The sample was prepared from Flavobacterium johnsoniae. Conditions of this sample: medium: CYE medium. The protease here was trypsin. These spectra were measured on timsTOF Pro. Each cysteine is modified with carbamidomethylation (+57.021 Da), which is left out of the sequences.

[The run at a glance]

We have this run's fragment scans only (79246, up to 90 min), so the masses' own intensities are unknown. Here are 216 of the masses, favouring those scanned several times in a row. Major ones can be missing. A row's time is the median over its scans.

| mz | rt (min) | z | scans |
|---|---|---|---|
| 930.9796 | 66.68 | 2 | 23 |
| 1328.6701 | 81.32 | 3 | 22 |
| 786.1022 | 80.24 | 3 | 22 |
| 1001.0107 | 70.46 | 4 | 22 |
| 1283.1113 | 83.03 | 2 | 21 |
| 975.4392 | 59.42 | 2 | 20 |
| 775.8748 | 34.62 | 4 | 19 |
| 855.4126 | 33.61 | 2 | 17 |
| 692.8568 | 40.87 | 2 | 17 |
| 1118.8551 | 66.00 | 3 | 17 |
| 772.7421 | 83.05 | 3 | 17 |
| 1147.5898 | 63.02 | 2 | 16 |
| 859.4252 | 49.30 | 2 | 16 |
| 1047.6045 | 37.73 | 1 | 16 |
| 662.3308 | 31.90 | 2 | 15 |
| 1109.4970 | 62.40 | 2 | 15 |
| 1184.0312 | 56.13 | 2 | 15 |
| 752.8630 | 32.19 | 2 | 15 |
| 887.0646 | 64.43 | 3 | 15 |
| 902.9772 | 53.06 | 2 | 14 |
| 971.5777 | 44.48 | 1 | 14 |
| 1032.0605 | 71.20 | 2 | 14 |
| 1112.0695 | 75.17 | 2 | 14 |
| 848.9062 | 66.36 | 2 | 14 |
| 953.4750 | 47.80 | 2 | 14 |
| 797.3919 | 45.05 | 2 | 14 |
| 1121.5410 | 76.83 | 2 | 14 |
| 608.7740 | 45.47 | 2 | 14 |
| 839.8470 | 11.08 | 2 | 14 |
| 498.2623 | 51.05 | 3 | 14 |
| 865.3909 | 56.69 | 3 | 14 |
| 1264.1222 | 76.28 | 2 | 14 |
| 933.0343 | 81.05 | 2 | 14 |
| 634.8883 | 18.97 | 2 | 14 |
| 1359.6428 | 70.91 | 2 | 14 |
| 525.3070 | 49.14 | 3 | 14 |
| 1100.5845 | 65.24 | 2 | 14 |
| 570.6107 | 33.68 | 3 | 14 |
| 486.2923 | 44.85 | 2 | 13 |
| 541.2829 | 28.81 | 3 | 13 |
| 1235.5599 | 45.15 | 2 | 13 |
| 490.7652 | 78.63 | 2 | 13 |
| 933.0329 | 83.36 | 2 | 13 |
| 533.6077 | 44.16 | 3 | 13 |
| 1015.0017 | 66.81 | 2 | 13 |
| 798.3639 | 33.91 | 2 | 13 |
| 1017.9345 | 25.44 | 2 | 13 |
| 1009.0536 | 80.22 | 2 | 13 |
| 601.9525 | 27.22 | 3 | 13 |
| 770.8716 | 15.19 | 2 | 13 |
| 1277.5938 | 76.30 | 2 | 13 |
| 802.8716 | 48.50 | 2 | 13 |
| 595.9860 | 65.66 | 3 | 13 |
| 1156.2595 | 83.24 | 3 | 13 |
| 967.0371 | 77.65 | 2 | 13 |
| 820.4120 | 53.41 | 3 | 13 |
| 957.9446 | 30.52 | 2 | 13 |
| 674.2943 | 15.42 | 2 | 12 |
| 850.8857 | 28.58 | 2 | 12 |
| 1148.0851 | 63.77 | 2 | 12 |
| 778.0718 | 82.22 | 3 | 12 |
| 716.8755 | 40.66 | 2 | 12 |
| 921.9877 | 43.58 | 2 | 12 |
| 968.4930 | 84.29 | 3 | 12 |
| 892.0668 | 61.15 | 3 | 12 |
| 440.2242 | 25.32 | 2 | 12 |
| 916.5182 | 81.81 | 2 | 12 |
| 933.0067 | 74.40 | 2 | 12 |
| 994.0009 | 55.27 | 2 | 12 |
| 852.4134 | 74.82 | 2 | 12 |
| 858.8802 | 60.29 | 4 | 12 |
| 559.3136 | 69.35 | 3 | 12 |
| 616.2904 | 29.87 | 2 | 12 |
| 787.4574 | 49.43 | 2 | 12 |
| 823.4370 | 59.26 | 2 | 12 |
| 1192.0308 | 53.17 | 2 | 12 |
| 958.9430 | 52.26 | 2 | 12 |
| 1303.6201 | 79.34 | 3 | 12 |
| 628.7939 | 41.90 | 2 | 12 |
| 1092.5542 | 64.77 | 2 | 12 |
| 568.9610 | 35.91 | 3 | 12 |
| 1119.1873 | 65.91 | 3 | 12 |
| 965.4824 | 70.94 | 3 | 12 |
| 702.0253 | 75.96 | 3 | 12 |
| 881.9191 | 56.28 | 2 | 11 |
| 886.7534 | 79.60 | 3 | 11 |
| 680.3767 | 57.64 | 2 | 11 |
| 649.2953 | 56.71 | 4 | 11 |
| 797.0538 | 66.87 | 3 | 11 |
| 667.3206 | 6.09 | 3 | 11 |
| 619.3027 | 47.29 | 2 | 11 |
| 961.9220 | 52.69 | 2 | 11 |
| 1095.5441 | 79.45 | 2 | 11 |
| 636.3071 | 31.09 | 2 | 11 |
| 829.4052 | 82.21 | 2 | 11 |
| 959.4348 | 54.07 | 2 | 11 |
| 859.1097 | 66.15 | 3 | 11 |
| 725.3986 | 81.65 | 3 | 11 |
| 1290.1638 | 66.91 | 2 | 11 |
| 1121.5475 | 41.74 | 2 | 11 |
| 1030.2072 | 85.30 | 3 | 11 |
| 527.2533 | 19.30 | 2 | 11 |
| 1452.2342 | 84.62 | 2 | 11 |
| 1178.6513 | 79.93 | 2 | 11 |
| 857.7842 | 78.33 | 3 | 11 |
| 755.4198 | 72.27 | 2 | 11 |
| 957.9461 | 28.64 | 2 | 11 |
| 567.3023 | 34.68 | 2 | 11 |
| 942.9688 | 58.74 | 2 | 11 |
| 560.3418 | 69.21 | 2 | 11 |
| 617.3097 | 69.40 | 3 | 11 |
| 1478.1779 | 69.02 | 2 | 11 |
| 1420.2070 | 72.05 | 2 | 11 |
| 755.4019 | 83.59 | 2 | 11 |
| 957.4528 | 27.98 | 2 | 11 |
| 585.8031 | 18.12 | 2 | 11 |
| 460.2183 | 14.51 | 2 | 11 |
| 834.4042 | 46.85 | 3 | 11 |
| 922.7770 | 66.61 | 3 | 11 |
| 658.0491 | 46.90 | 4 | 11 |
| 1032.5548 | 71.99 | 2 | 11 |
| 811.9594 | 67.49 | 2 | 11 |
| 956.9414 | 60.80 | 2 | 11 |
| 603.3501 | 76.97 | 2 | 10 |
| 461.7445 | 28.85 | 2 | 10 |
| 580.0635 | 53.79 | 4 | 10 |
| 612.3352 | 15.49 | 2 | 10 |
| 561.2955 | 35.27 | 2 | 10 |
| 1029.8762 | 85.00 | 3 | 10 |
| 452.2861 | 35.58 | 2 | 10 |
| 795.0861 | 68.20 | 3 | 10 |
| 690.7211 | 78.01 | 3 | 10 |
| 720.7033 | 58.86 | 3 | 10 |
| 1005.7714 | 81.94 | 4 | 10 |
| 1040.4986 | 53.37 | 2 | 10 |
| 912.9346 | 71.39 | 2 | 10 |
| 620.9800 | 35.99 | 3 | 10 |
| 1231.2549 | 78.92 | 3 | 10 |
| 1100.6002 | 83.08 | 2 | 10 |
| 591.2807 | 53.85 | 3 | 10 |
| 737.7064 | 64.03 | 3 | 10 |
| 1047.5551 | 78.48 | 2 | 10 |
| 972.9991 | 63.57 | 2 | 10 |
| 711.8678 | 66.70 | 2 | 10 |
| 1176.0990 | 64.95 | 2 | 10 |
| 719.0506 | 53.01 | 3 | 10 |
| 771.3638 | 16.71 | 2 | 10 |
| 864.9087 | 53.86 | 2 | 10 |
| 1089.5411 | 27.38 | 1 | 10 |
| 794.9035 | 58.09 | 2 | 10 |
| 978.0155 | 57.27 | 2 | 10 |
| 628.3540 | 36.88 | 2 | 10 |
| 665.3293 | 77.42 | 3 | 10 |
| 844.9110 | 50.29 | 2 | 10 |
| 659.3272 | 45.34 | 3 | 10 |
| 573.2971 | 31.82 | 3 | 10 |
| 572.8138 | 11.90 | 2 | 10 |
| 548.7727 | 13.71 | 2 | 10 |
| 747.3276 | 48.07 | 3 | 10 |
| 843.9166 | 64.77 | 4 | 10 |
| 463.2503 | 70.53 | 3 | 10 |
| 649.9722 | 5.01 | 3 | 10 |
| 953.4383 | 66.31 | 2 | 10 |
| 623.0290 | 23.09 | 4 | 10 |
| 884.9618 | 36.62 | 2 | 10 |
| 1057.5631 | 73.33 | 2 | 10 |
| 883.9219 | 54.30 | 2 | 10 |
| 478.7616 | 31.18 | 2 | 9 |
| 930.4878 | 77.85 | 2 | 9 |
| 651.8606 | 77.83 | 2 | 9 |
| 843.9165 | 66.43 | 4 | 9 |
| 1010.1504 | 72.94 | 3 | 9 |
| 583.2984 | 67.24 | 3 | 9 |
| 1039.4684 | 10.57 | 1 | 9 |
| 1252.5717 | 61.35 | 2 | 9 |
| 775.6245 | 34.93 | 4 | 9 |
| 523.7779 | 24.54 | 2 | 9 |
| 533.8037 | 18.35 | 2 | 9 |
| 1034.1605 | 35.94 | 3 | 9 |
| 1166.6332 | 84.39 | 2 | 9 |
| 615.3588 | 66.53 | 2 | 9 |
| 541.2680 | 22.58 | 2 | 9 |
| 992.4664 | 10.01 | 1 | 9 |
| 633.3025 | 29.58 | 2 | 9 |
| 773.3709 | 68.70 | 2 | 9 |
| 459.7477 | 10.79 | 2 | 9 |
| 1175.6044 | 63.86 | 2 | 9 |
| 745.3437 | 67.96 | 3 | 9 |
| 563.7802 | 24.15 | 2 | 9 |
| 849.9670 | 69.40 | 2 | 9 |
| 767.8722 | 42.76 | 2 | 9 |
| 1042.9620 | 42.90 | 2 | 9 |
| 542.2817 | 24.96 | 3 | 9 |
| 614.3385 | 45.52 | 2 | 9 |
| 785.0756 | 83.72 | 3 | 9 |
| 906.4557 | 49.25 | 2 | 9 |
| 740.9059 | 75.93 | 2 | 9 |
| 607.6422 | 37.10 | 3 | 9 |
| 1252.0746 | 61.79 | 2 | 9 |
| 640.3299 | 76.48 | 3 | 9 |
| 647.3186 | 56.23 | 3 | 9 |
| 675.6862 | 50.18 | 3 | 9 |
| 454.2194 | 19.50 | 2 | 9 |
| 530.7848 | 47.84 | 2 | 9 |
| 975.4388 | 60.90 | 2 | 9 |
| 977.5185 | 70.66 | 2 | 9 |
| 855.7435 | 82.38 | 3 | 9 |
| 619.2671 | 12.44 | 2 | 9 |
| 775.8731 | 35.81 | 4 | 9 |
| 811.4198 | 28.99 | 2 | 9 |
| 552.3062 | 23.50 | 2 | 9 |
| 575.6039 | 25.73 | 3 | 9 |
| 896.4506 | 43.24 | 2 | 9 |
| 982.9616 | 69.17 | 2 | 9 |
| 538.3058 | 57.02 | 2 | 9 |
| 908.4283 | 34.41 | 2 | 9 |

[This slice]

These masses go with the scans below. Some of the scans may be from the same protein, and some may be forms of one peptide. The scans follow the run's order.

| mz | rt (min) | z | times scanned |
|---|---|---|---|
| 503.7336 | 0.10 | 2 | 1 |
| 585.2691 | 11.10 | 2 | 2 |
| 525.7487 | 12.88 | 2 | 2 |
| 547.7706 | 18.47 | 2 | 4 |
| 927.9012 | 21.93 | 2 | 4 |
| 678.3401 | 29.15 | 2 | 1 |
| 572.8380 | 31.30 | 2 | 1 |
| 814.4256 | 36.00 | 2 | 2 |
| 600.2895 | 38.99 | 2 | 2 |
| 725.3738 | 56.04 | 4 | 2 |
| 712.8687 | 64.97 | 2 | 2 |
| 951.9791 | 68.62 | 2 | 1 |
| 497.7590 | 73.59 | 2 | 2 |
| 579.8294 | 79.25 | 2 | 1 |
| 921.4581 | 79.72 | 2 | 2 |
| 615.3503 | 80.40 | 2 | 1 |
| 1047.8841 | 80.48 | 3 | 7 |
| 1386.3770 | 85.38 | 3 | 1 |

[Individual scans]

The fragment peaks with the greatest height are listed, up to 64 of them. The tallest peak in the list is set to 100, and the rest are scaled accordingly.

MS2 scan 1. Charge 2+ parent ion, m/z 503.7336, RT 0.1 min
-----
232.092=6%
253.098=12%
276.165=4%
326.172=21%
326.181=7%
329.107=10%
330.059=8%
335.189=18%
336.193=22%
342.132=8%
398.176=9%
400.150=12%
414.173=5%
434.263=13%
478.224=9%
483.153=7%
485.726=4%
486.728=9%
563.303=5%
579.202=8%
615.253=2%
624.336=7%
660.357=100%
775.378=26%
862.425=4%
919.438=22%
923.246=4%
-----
Ions assigned: 660.357 (y6); 775.378 (y7); 919.438 (y9); 326.172 (int(PEV)); 335.189 (y3); 434.263 (y4); 329.107 (b4-H2O); 342.132 (int(DPE)); 232.092 (b3); 563.303 (y5); 862.425 (y8)
Peptide matches:
  SGSDPEVSTK, 0.90

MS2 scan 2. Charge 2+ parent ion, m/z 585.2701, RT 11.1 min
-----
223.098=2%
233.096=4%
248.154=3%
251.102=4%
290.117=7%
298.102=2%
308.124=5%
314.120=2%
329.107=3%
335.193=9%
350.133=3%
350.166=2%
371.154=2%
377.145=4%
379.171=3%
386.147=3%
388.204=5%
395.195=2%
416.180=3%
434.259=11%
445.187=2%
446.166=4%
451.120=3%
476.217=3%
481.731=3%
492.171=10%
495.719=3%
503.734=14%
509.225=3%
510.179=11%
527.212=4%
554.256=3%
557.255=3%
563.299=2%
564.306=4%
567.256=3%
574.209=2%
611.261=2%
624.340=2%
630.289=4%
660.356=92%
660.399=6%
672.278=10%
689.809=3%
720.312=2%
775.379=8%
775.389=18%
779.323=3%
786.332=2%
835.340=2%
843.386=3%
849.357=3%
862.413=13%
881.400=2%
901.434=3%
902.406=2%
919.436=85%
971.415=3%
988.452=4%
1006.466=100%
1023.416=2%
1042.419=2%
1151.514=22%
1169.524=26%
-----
Relative to scan 1, the neutral mass is about 163.07 Da heavier. The peaks in common include that scan's y3, y4, y5, y6, y7, y8 and y9.
Ions assigned: 1006.466 (y10); 660.356 (y6); 919.436 (y9); 1169.524 (parent); 503.734 (y10²⁺); 862.413 (y8); 510.179 (b5); 434.259 (y4); 492.171 (b5-H2O); 335.193 (y3); 775.379 (y7); 290.117 (b3-H2O); 308.124 (b3); 251.102 (b2); 988.452 (y10-H2O); 233.096 (b2-H2O); 377.145 (b4-H2O); 901.434 (y9-H2O); 902.406 (y9-NH3); 1023.416 (b10); 835.340 (b8); 563.299 (y5)
Peptide matches:
  YSGSDPEVSTK, 0.99

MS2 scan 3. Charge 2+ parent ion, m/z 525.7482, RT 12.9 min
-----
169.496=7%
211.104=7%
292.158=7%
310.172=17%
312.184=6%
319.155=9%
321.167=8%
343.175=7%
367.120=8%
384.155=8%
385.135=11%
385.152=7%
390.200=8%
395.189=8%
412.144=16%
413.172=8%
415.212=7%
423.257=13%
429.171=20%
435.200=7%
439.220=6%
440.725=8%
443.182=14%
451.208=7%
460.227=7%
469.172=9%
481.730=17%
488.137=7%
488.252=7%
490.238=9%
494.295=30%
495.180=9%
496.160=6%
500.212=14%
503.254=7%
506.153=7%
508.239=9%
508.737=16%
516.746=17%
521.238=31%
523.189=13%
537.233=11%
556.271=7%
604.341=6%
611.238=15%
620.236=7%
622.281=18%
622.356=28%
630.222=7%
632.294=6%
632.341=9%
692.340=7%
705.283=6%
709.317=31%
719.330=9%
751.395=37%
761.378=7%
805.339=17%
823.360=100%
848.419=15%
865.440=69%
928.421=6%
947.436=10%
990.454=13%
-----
Ions assigned: 823.360 (y8); 709.317 (y7); 521.238 (y5); 622.281 (y6); 516.746 (parent-H2O²⁺); 805.339 (y8-H2O); 319.155 (y3); 390.200 (y4); 211.104 (b2-NH3)
Peptide matches:
  NLNSTMADGK, 0.99
Probably mixed in: ANNEQALYK, 2+, precursor 525.76. Ions: 423.257 (y3); 429.171 (b4); 494.295 (y4); 622.356 (y5); 751.395 (y6); 865.440 (y7)

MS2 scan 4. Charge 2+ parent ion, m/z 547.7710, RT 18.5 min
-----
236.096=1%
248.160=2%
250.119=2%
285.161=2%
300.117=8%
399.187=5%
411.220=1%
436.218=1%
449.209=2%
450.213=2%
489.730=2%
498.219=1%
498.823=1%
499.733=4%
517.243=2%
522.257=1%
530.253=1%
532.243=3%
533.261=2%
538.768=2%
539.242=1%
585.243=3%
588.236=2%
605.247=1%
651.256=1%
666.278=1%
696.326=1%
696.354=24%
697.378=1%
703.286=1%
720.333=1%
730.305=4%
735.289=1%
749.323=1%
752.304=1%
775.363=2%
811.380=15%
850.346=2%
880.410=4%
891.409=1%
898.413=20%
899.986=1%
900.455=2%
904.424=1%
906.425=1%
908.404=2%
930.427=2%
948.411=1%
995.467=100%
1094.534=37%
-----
Ions assigned: 995.467 (y9); 1094.534 (parent); 696.354 (y6); 898.413 (y8); 811.380 (y7); 300.117 (int(PSD)); 399.187 (b4); 880.410 (y8-H2O); 248.160 (y2); 538.768 (parent-H2O²⁺); 930.427 (b9-H2O); 411.220 (y3); 498.219 (int(PSDPT))
Peptide matches:
  VPSDPTSYTK, 0.99

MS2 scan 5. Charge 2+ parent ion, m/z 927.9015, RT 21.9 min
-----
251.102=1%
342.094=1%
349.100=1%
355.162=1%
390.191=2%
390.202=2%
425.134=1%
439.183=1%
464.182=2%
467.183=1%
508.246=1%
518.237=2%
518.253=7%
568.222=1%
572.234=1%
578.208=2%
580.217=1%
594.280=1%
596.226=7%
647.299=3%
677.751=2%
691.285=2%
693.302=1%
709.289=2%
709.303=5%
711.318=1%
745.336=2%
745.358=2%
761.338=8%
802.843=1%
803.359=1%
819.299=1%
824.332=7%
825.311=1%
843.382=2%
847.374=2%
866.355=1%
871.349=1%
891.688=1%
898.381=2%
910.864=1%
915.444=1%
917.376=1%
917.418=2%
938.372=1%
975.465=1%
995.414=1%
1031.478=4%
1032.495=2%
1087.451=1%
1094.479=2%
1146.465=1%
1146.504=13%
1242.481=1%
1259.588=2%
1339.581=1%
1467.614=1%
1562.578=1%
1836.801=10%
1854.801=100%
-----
Ions assigned: 1854.801 (parent); 1146.504 (y11); 761.338 (y6); 824.332 (b7); 596.226 (b5); 518.253 (y4); 709.303 (b6); 1031.478 (y10); 647.299 (y5); 691.285 (b6-H2O); 843.382 (y7-NH3); 917.418 (y8); 578.208 (b5-H2O); 1094.479 (b11); 390.202 (y3); 745.336 (y14²⁺); 1259.588 (y12); 439.183 (a4); 995.414 (b10); 802.843 (y15²⁺); 467.183 (b4); 568.222 (a5); 251.102 (b2); 938.372 (b9)
Peptide matches:
  YSDTEIDGGGVNEQNEK, 0.99

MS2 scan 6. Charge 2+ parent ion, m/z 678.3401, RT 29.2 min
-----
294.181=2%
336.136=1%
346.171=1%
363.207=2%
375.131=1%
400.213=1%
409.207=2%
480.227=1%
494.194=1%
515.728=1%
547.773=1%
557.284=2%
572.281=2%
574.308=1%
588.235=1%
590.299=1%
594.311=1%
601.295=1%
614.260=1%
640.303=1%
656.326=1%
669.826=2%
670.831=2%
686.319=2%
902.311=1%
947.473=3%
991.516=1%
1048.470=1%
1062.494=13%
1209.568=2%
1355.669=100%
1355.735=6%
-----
Ions assigned: 1355.669 (parent); 1062.494 (b9); 947.473 (b8); 557.284 (b5); 409.207 (y3); 669.826 (parent-NH3²⁺); 686.319 (y5); 294.181 (y2); 572.281 (y4); 1209.568 (b10)
Peptide matches:
  RNANTLNYDFK, 0.99

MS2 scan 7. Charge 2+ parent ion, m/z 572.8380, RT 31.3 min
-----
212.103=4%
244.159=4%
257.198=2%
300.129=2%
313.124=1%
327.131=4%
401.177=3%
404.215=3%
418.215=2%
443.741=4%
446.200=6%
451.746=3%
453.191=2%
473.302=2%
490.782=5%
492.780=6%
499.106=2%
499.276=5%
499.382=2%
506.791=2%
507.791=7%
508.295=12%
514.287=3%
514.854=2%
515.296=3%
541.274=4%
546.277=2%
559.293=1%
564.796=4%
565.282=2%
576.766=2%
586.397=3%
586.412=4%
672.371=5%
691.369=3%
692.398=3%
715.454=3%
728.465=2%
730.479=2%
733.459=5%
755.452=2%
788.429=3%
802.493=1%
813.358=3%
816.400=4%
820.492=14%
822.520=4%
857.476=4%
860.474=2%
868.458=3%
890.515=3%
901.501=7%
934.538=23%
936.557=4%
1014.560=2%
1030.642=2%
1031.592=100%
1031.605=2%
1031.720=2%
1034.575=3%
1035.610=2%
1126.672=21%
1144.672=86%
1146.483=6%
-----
Ions assigned: 1031.592 (y9); 1144.672 (parent); 934.538 (y8); 820.492 (y7); 507.791 (y9-NH3²⁺); 901.501 (b8); 446.200 (int(PNSF)); 490.782 (b9-H2O²⁺); 733.459 (y6); 672.371 (b6); 541.274 (b5-H2O); 212.103 (int(PN)); 715.454 (y6-H2O); 586.397 (y5); 473.302 (y4); 1014.560 (y9-NH3); 802.493 (y7-H2O); 559.293 (b5)
Peptide matches:
  IPNSFITKPK, 0.99

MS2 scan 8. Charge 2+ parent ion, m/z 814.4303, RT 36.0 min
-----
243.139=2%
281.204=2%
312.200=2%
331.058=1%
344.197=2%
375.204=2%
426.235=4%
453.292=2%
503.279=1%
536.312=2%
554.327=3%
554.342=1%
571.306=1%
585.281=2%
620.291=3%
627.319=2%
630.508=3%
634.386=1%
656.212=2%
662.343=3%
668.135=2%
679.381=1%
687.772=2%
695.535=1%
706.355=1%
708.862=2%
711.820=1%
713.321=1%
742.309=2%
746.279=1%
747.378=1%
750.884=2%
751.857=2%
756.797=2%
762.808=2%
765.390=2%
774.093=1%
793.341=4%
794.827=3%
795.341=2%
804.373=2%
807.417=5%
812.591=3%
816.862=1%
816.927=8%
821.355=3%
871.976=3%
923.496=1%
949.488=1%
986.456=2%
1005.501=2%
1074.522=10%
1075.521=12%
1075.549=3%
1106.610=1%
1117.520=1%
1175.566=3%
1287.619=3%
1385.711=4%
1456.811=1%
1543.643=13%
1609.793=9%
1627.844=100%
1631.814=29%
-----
Ions assigned: 1627.844 (parent); 1075.521 (y10 iso1); 1074.522 (y10); 1385.711 (y13); 554.327 (b5); 1175.566 (y11); 312.200 (a3); 536.312 (b5-H2O); 706.355 (y6)
Peptide matches:
  KNPLTPGVDSSPYPR, 0.90

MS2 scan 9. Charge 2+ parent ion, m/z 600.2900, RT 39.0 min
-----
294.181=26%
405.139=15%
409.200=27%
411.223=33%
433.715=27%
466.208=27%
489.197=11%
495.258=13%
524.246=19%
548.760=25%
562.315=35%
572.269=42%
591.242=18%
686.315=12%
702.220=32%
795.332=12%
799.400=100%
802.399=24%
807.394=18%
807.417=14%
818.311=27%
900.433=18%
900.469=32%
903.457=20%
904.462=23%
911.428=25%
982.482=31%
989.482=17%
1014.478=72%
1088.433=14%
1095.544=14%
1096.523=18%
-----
Relative to scan 6, this peptide measures about 156.10 Da lighter. Shared peaks include that scan's y2, y4 and y5.
Ions assigned: 799.400 (y6); 1014.478 (y8); 572.269 (y4); 294.181 (y2); 900.433 (y7); 686.315 (y5)
Peptide matches:
  NANTLNYDFK, 0.99

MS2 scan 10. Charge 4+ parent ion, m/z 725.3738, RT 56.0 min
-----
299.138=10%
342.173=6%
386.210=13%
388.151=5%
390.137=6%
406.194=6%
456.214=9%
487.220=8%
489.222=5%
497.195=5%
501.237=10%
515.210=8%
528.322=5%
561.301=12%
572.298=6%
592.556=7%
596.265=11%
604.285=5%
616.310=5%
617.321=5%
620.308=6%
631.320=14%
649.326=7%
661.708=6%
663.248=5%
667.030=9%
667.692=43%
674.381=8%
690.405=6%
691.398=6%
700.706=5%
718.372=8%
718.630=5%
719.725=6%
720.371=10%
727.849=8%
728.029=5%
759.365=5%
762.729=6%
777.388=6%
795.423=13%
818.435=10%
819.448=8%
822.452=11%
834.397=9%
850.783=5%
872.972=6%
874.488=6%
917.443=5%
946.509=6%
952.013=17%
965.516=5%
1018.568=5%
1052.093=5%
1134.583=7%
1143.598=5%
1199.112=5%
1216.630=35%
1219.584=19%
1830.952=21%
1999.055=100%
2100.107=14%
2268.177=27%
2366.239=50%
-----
Ions assigned: 1999.055 (y19); 2366.239 (y23-H2O); 1216.630 (y11); 2268.177 (y22-NH3); 1830.952 (y17); 2100.107 (y20); 795.423 (y23³⁺); 596.265 (b5-H2O); 818.435 (y7); 667.030 (y19³⁺); 515.210 (b4); 487.220 (a4); 1134.583 (y22-NH3²⁺); 700.706 (y20³⁺); 917.443 (b18-NH3²⁺)
Peptide matches:
  STYYVANTPASTLQGKPAMVITDGKER, 0.60

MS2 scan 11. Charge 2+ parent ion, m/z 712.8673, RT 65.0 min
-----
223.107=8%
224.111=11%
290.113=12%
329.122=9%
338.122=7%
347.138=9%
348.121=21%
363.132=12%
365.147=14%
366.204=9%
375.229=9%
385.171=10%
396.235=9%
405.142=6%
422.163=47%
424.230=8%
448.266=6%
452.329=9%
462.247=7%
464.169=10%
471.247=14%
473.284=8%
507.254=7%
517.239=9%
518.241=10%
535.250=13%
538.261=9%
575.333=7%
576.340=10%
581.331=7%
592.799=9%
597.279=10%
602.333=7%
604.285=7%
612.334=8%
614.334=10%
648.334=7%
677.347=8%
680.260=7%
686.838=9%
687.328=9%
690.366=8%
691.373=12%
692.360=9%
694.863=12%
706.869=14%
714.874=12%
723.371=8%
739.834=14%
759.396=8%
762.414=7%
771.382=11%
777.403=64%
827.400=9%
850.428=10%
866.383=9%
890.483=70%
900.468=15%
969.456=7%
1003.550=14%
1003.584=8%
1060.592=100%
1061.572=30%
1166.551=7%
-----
Ions assigned: 1060.592 (y10); 890.483 (y8); 777.403 (y7); 422.163 (b4); 348.121 (b3-NH3); 365.147 (b3); 1003.550 (y9); 535.250 (b5); 347.138 (b3-H2O); 517.239 (b5-H2O); 375.229 (y3); 612.334 (y11²⁺); 690.366 (y6); 759.396 (y7-H2O); 648.334 (b6); 462.247 (y4); 507.254 (a5); 575.333 (y5); 405.142 (b4-NH3)
Peptide matches:
  NSYGIISDISEVK, 0.99

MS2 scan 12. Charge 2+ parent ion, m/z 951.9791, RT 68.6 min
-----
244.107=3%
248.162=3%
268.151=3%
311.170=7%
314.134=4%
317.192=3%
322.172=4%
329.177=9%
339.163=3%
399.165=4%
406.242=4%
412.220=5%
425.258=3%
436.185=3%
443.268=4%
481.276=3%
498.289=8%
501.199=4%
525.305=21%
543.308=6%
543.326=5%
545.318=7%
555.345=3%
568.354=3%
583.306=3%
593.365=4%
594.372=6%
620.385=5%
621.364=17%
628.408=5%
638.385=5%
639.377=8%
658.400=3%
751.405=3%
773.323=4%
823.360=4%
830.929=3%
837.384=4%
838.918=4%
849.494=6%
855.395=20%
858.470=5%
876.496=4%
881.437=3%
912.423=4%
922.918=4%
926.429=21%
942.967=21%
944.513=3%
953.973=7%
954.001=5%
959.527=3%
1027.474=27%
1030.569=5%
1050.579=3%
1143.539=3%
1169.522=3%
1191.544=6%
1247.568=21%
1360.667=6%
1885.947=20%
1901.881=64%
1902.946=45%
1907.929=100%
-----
Ions assigned: 1902.946 (parent); 1027.474 (y9); 525.305 (b5-H2O); 1247.568 (y11); 926.429 (y8); 942.967 (parent-H2O²⁺); 855.395 (y7); 329.177 (b3); 639.377 (b6-NH3); 311.170 (b3-H2O); 543.308 (b5); 1360.667 (y12); 638.385 (b6-H2O); 858.470 (b8-H2O); 1030.569 (b10-H2O); 837.384 (y7-H2O); 876.496 (b8); 959.527 (b9-H2O)
Peptide matches:
  LNTLTLGYTAPEM[Oxidation]FTSK, 0.90

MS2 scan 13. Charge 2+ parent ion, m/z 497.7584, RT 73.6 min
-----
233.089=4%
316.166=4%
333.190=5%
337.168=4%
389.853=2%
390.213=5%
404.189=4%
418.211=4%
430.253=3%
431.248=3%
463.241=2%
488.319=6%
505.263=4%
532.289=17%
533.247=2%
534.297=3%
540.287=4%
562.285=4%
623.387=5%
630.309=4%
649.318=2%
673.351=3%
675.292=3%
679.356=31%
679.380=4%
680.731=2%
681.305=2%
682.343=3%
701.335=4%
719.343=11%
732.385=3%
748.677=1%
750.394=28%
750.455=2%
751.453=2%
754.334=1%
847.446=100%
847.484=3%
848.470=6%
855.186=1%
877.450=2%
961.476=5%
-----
Ions assigned: 847.446 (y8); 679.356 (y6); 750.394 (y7); 532.289 (y5); 333.190 (y2); 390.213 (y3); 316.166 (b3)
Peptide matches:
  FPAFAAGWK, 0.99

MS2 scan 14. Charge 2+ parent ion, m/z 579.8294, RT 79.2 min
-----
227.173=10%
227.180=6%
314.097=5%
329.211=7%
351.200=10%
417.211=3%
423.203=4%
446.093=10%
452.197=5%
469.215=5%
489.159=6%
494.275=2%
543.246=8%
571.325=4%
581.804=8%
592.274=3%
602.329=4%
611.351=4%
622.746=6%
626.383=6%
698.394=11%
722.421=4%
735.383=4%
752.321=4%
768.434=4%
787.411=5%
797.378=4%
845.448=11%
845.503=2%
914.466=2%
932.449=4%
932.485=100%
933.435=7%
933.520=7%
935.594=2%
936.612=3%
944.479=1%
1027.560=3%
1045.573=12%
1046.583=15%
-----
Ions assigned: 932.485 (y8); 1046.583 (y9 iso1); 1045.573 (y9); 698.394 (y6); 845.448 (y7); 227.173 (b2); 351.200 (y3); 571.325 (parent-NH3²⁺); 611.351 (y5); 1027.560 (y9-H2O); 914.466 (y8-H2O)
Peptide matches:
  ILSFSFIGFK, 0.99

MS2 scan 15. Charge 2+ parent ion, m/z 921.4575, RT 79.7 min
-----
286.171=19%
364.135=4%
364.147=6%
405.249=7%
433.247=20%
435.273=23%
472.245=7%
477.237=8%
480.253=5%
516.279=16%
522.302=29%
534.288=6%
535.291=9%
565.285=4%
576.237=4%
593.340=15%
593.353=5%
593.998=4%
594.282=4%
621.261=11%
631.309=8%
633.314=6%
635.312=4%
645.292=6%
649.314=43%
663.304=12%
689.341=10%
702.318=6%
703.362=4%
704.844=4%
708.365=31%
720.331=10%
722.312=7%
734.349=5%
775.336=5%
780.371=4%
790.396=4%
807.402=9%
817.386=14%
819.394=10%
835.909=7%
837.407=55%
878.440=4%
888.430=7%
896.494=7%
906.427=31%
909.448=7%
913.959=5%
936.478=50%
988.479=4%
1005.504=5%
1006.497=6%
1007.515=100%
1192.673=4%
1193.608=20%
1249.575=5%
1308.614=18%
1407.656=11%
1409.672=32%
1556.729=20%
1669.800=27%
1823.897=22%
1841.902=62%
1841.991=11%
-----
Ions assigned: 1007.515 (y9); 1841.902 (parent); 837.407 (y7); 936.478 (y8); 649.314 (b6); 1409.672 (y12); 906.427 (b8); 708.365 (y6); 522.302 (y4); 1669.800 (y14); 435.273 (y3); 1556.729 (y13); 1193.608 (y10); 433.247 (b4); 286.171 (b3); 1308.614 (y11); 516.279 (b5-H2O); 593.340 (y5); 817.386 (b7-H2O); 1407.656 (b13); 819.394 (y7-H2O); 477.237 (int(IFTD)); 631.309 (b6-H2O); 405.249 (a4); 888.430 (b8-H2O); 364.147 (int(FTD)); 534.288 (b5); 1005.504 (b9); 1249.575 (b11); 878.440 (a8)
Peptide matches:
  TAIFTDWAVEDASFLR, 0.99

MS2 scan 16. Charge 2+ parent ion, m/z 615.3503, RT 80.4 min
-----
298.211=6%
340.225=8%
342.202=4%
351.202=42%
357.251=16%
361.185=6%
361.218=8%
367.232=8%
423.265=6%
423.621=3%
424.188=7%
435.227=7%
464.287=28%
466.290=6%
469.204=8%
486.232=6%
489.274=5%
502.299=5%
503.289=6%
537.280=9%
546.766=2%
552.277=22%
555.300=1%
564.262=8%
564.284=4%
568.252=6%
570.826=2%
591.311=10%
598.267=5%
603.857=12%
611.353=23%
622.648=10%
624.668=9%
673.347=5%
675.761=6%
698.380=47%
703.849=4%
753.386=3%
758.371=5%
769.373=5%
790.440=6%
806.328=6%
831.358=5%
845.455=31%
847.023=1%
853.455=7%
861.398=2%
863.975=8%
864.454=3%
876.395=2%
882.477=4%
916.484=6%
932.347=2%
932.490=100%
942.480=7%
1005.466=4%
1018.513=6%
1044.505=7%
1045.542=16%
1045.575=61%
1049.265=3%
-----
Against scan 14, the neutral mass is about 71.04 Da heavier. Recurring here: that scan's y3, y5, y6, y7, y8 and y9. Shifted by that mass: that scan's b2 to 298.211 (b3 here).
Ions assigned: 932.490 (y8); 1045.575 (y9); 698.380 (y6); 351.202 (y3); 845.455 (y7); 464.287 (y4); 611.353 (y5); 367.232 (b4-H2O); 469.204 (int(SFSF)); 435.227 (int(LSFS)); 298.211 (b3); 570.826 (y10-H2O²⁺)
Peptide matches:
  AILSFSFIGFK, 0.99

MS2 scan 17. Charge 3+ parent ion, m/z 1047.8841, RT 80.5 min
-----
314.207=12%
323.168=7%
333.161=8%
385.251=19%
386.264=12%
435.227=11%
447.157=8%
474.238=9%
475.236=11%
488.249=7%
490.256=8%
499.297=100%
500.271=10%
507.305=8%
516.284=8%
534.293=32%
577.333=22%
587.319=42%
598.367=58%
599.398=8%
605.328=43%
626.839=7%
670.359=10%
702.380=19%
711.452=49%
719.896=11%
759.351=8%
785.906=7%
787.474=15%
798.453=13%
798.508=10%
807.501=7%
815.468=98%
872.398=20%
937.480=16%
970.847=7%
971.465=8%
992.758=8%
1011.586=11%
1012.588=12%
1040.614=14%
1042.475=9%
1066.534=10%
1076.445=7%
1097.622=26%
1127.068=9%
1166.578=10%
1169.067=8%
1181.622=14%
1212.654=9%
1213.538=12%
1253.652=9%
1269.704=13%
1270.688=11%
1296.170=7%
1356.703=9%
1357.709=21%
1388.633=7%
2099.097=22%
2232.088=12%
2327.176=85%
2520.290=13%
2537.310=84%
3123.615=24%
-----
Ions assigned: 499.297 (y4); 815.468 (b8); 2327.176 (y23); 2537.310 (y25); 598.367 (y5); 711.452 (y6); 605.328 (b6); 587.319 (b6-H2O); 534.293 (b5); 1097.622 (y10); 577.333 (a6); 385.251 (y3); 702.380 (b7); 787.474 (a8); 1040.614 (y9); 2520.290 (y25-NH3); 1012.588 (b10 iso1); 314.207 (b3); 1011.586 (b10); 1212.654 (y11); 1356.703 (y13); 516.284 (b5-H2O); 626.839 (y12-NH3²⁺); 807.501 (y7-NH3); 1296.170 (y26-NH3²⁺); 785.906 (y15²⁺)
Peptide matches:
  TIVGYAPIPVSGLTSDDVSGDGTDILVNPLR, 0.99

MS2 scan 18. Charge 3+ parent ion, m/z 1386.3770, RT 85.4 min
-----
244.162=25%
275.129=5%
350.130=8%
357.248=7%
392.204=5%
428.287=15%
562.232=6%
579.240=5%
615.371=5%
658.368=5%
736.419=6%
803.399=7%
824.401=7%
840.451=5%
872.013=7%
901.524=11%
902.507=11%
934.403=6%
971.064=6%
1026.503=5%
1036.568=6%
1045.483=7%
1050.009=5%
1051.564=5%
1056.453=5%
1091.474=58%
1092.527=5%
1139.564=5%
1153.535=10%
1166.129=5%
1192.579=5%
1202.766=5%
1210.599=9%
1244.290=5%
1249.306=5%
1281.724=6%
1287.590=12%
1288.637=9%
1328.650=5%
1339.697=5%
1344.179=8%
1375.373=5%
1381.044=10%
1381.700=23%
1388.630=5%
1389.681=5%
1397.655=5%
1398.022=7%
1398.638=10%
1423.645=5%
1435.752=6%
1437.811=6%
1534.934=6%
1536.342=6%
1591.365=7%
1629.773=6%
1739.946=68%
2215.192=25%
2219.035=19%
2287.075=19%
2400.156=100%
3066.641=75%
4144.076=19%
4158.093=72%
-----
Ions assigned: 2400.156 (b23-H2O); 3066.641 (y28); 1739.946 (y16); 1091.474 (b11); 244.162 (y2); 2215.192 (y20); 2287.075 (b22-H2O); 428.287 (y4); 1287.590 (b13); 357.248 (y3); 1435.752 (y26²⁺); 579.240 (b6)
Peptide matches:
  ASYGEAGNNNIPVGQQTQIFQSIPTAWINGVTSVWAIPK, 0.60

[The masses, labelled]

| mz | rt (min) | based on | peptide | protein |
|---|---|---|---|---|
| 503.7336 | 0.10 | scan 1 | SGSDPEVSTK | TonB-linked outer membrane protein, SusC/RagA family (A0A1M5KPX7) |
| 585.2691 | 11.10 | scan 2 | YSGSDPEVSTK | TonB-linked outer membrane protein, SusC/RagA family (A0A1M5KPX7) |
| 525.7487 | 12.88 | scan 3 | NLNSTMADGK | TonB-linked outer membrane protein, SusC/RagA family (A0A1M5KPX7) |
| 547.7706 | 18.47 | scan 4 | VPSDPTSYTK | TonB-linked outer membrane protein, SusC/RagA family (A0A1M5KPX7) |
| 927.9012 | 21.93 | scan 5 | YSDTEIDGGGVNEQNEK | TonB-linked outer membrane protein, SusC/RagA family (A0A1M5KPX7) |
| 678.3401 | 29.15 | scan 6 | RNANTLNYDFK | TonB-linked outer membrane protein, SusC/RagA family (A0A1M5KPX7) |
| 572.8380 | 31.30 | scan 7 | IPNSFITKPK | DNA-binding transcriptional regulator, CsgD family (A0A1M5GE17) |
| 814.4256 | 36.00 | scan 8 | KNPLTPGVDSSPYPR | TonB-linked outer membrane protein, SusC/RagA family (A0A1M5KPX7) |
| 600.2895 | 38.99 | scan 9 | NANTLNYDFK | TonB-linked outer membrane protein, SusC/RagA family (A0A1M5KPX7) |
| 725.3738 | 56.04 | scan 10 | STYYVANTPASTLQGKPAMVITDGKER (uncertain) | TonB-linked outer membrane protein, SusC/RagA family (A0A1M5KPX7), if the peptide is right |
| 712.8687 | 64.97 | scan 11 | NSYGIISDISEVK | DNA-binding transcriptional regulator, CsgD family (A0A1M5GE17) |
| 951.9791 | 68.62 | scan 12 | LNTLTLGYTAPEM[Oxidation]FTSK | TonB-linked outer membrane protein, SusC/RagA family (A0A1M5KPX7) |
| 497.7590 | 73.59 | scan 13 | FPAFAAGWK | TonB-linked outer membrane protein, SusC/RagA family (A0A1M5KPX7) |
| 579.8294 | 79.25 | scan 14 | ILSFSFIGFK | TonB-linked outer membrane protein, SusC/RagA family (A0A1M5KPX7) |
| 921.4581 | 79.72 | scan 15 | TAIFTDWAVEDASFLR | TonB-linked outer membrane protein, SusC/RagA family (A0A1M5KPX7) |
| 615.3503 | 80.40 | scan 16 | AILSFSFIGFK | TonB-linked outer membrane protein, SusC/RagA family (A0A1M5KPX7) |
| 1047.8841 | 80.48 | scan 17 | TIVGYAPIPVSGLTSDDVSGDGTDILVNPLR | TonB-linked outer membrane protein, SusC/RagA family (A0A1M5KPX7) |
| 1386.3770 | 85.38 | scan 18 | ASYGEAGNNNIPVGQQTQIFQSIPTAWINGVTSVWAIPK (uncertain) | TonB-linked outer membrane protein, SusC/RagA family (A0A1M5KPX7), if the peptide is right |

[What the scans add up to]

- Scans 1, 2, 3, 4, 5, 6, 8, 9, 12, 13, 14, 15, 16 and 17: 14 peptides of TonB-linked outer membrane protein, SusC/RagA family (SAMN05444388_103166, A0A1M5KPX7). These scans cover residues 79-89, 286-295, 384-400, 409-439, 518-528, 629-637, 945-954, 989-1021, 1042-1052 and 1054-1068 of its 1080 residues. Scans 10 and 18 may belong here too.
- Scans 7 and 11: 2 peptides of DNA-binding transcriptional regulator, CsgD family (SAMN05444388_101375, A0A1M5GE17). These scans cover residues 625-634 and 723-735 of its 959 residues.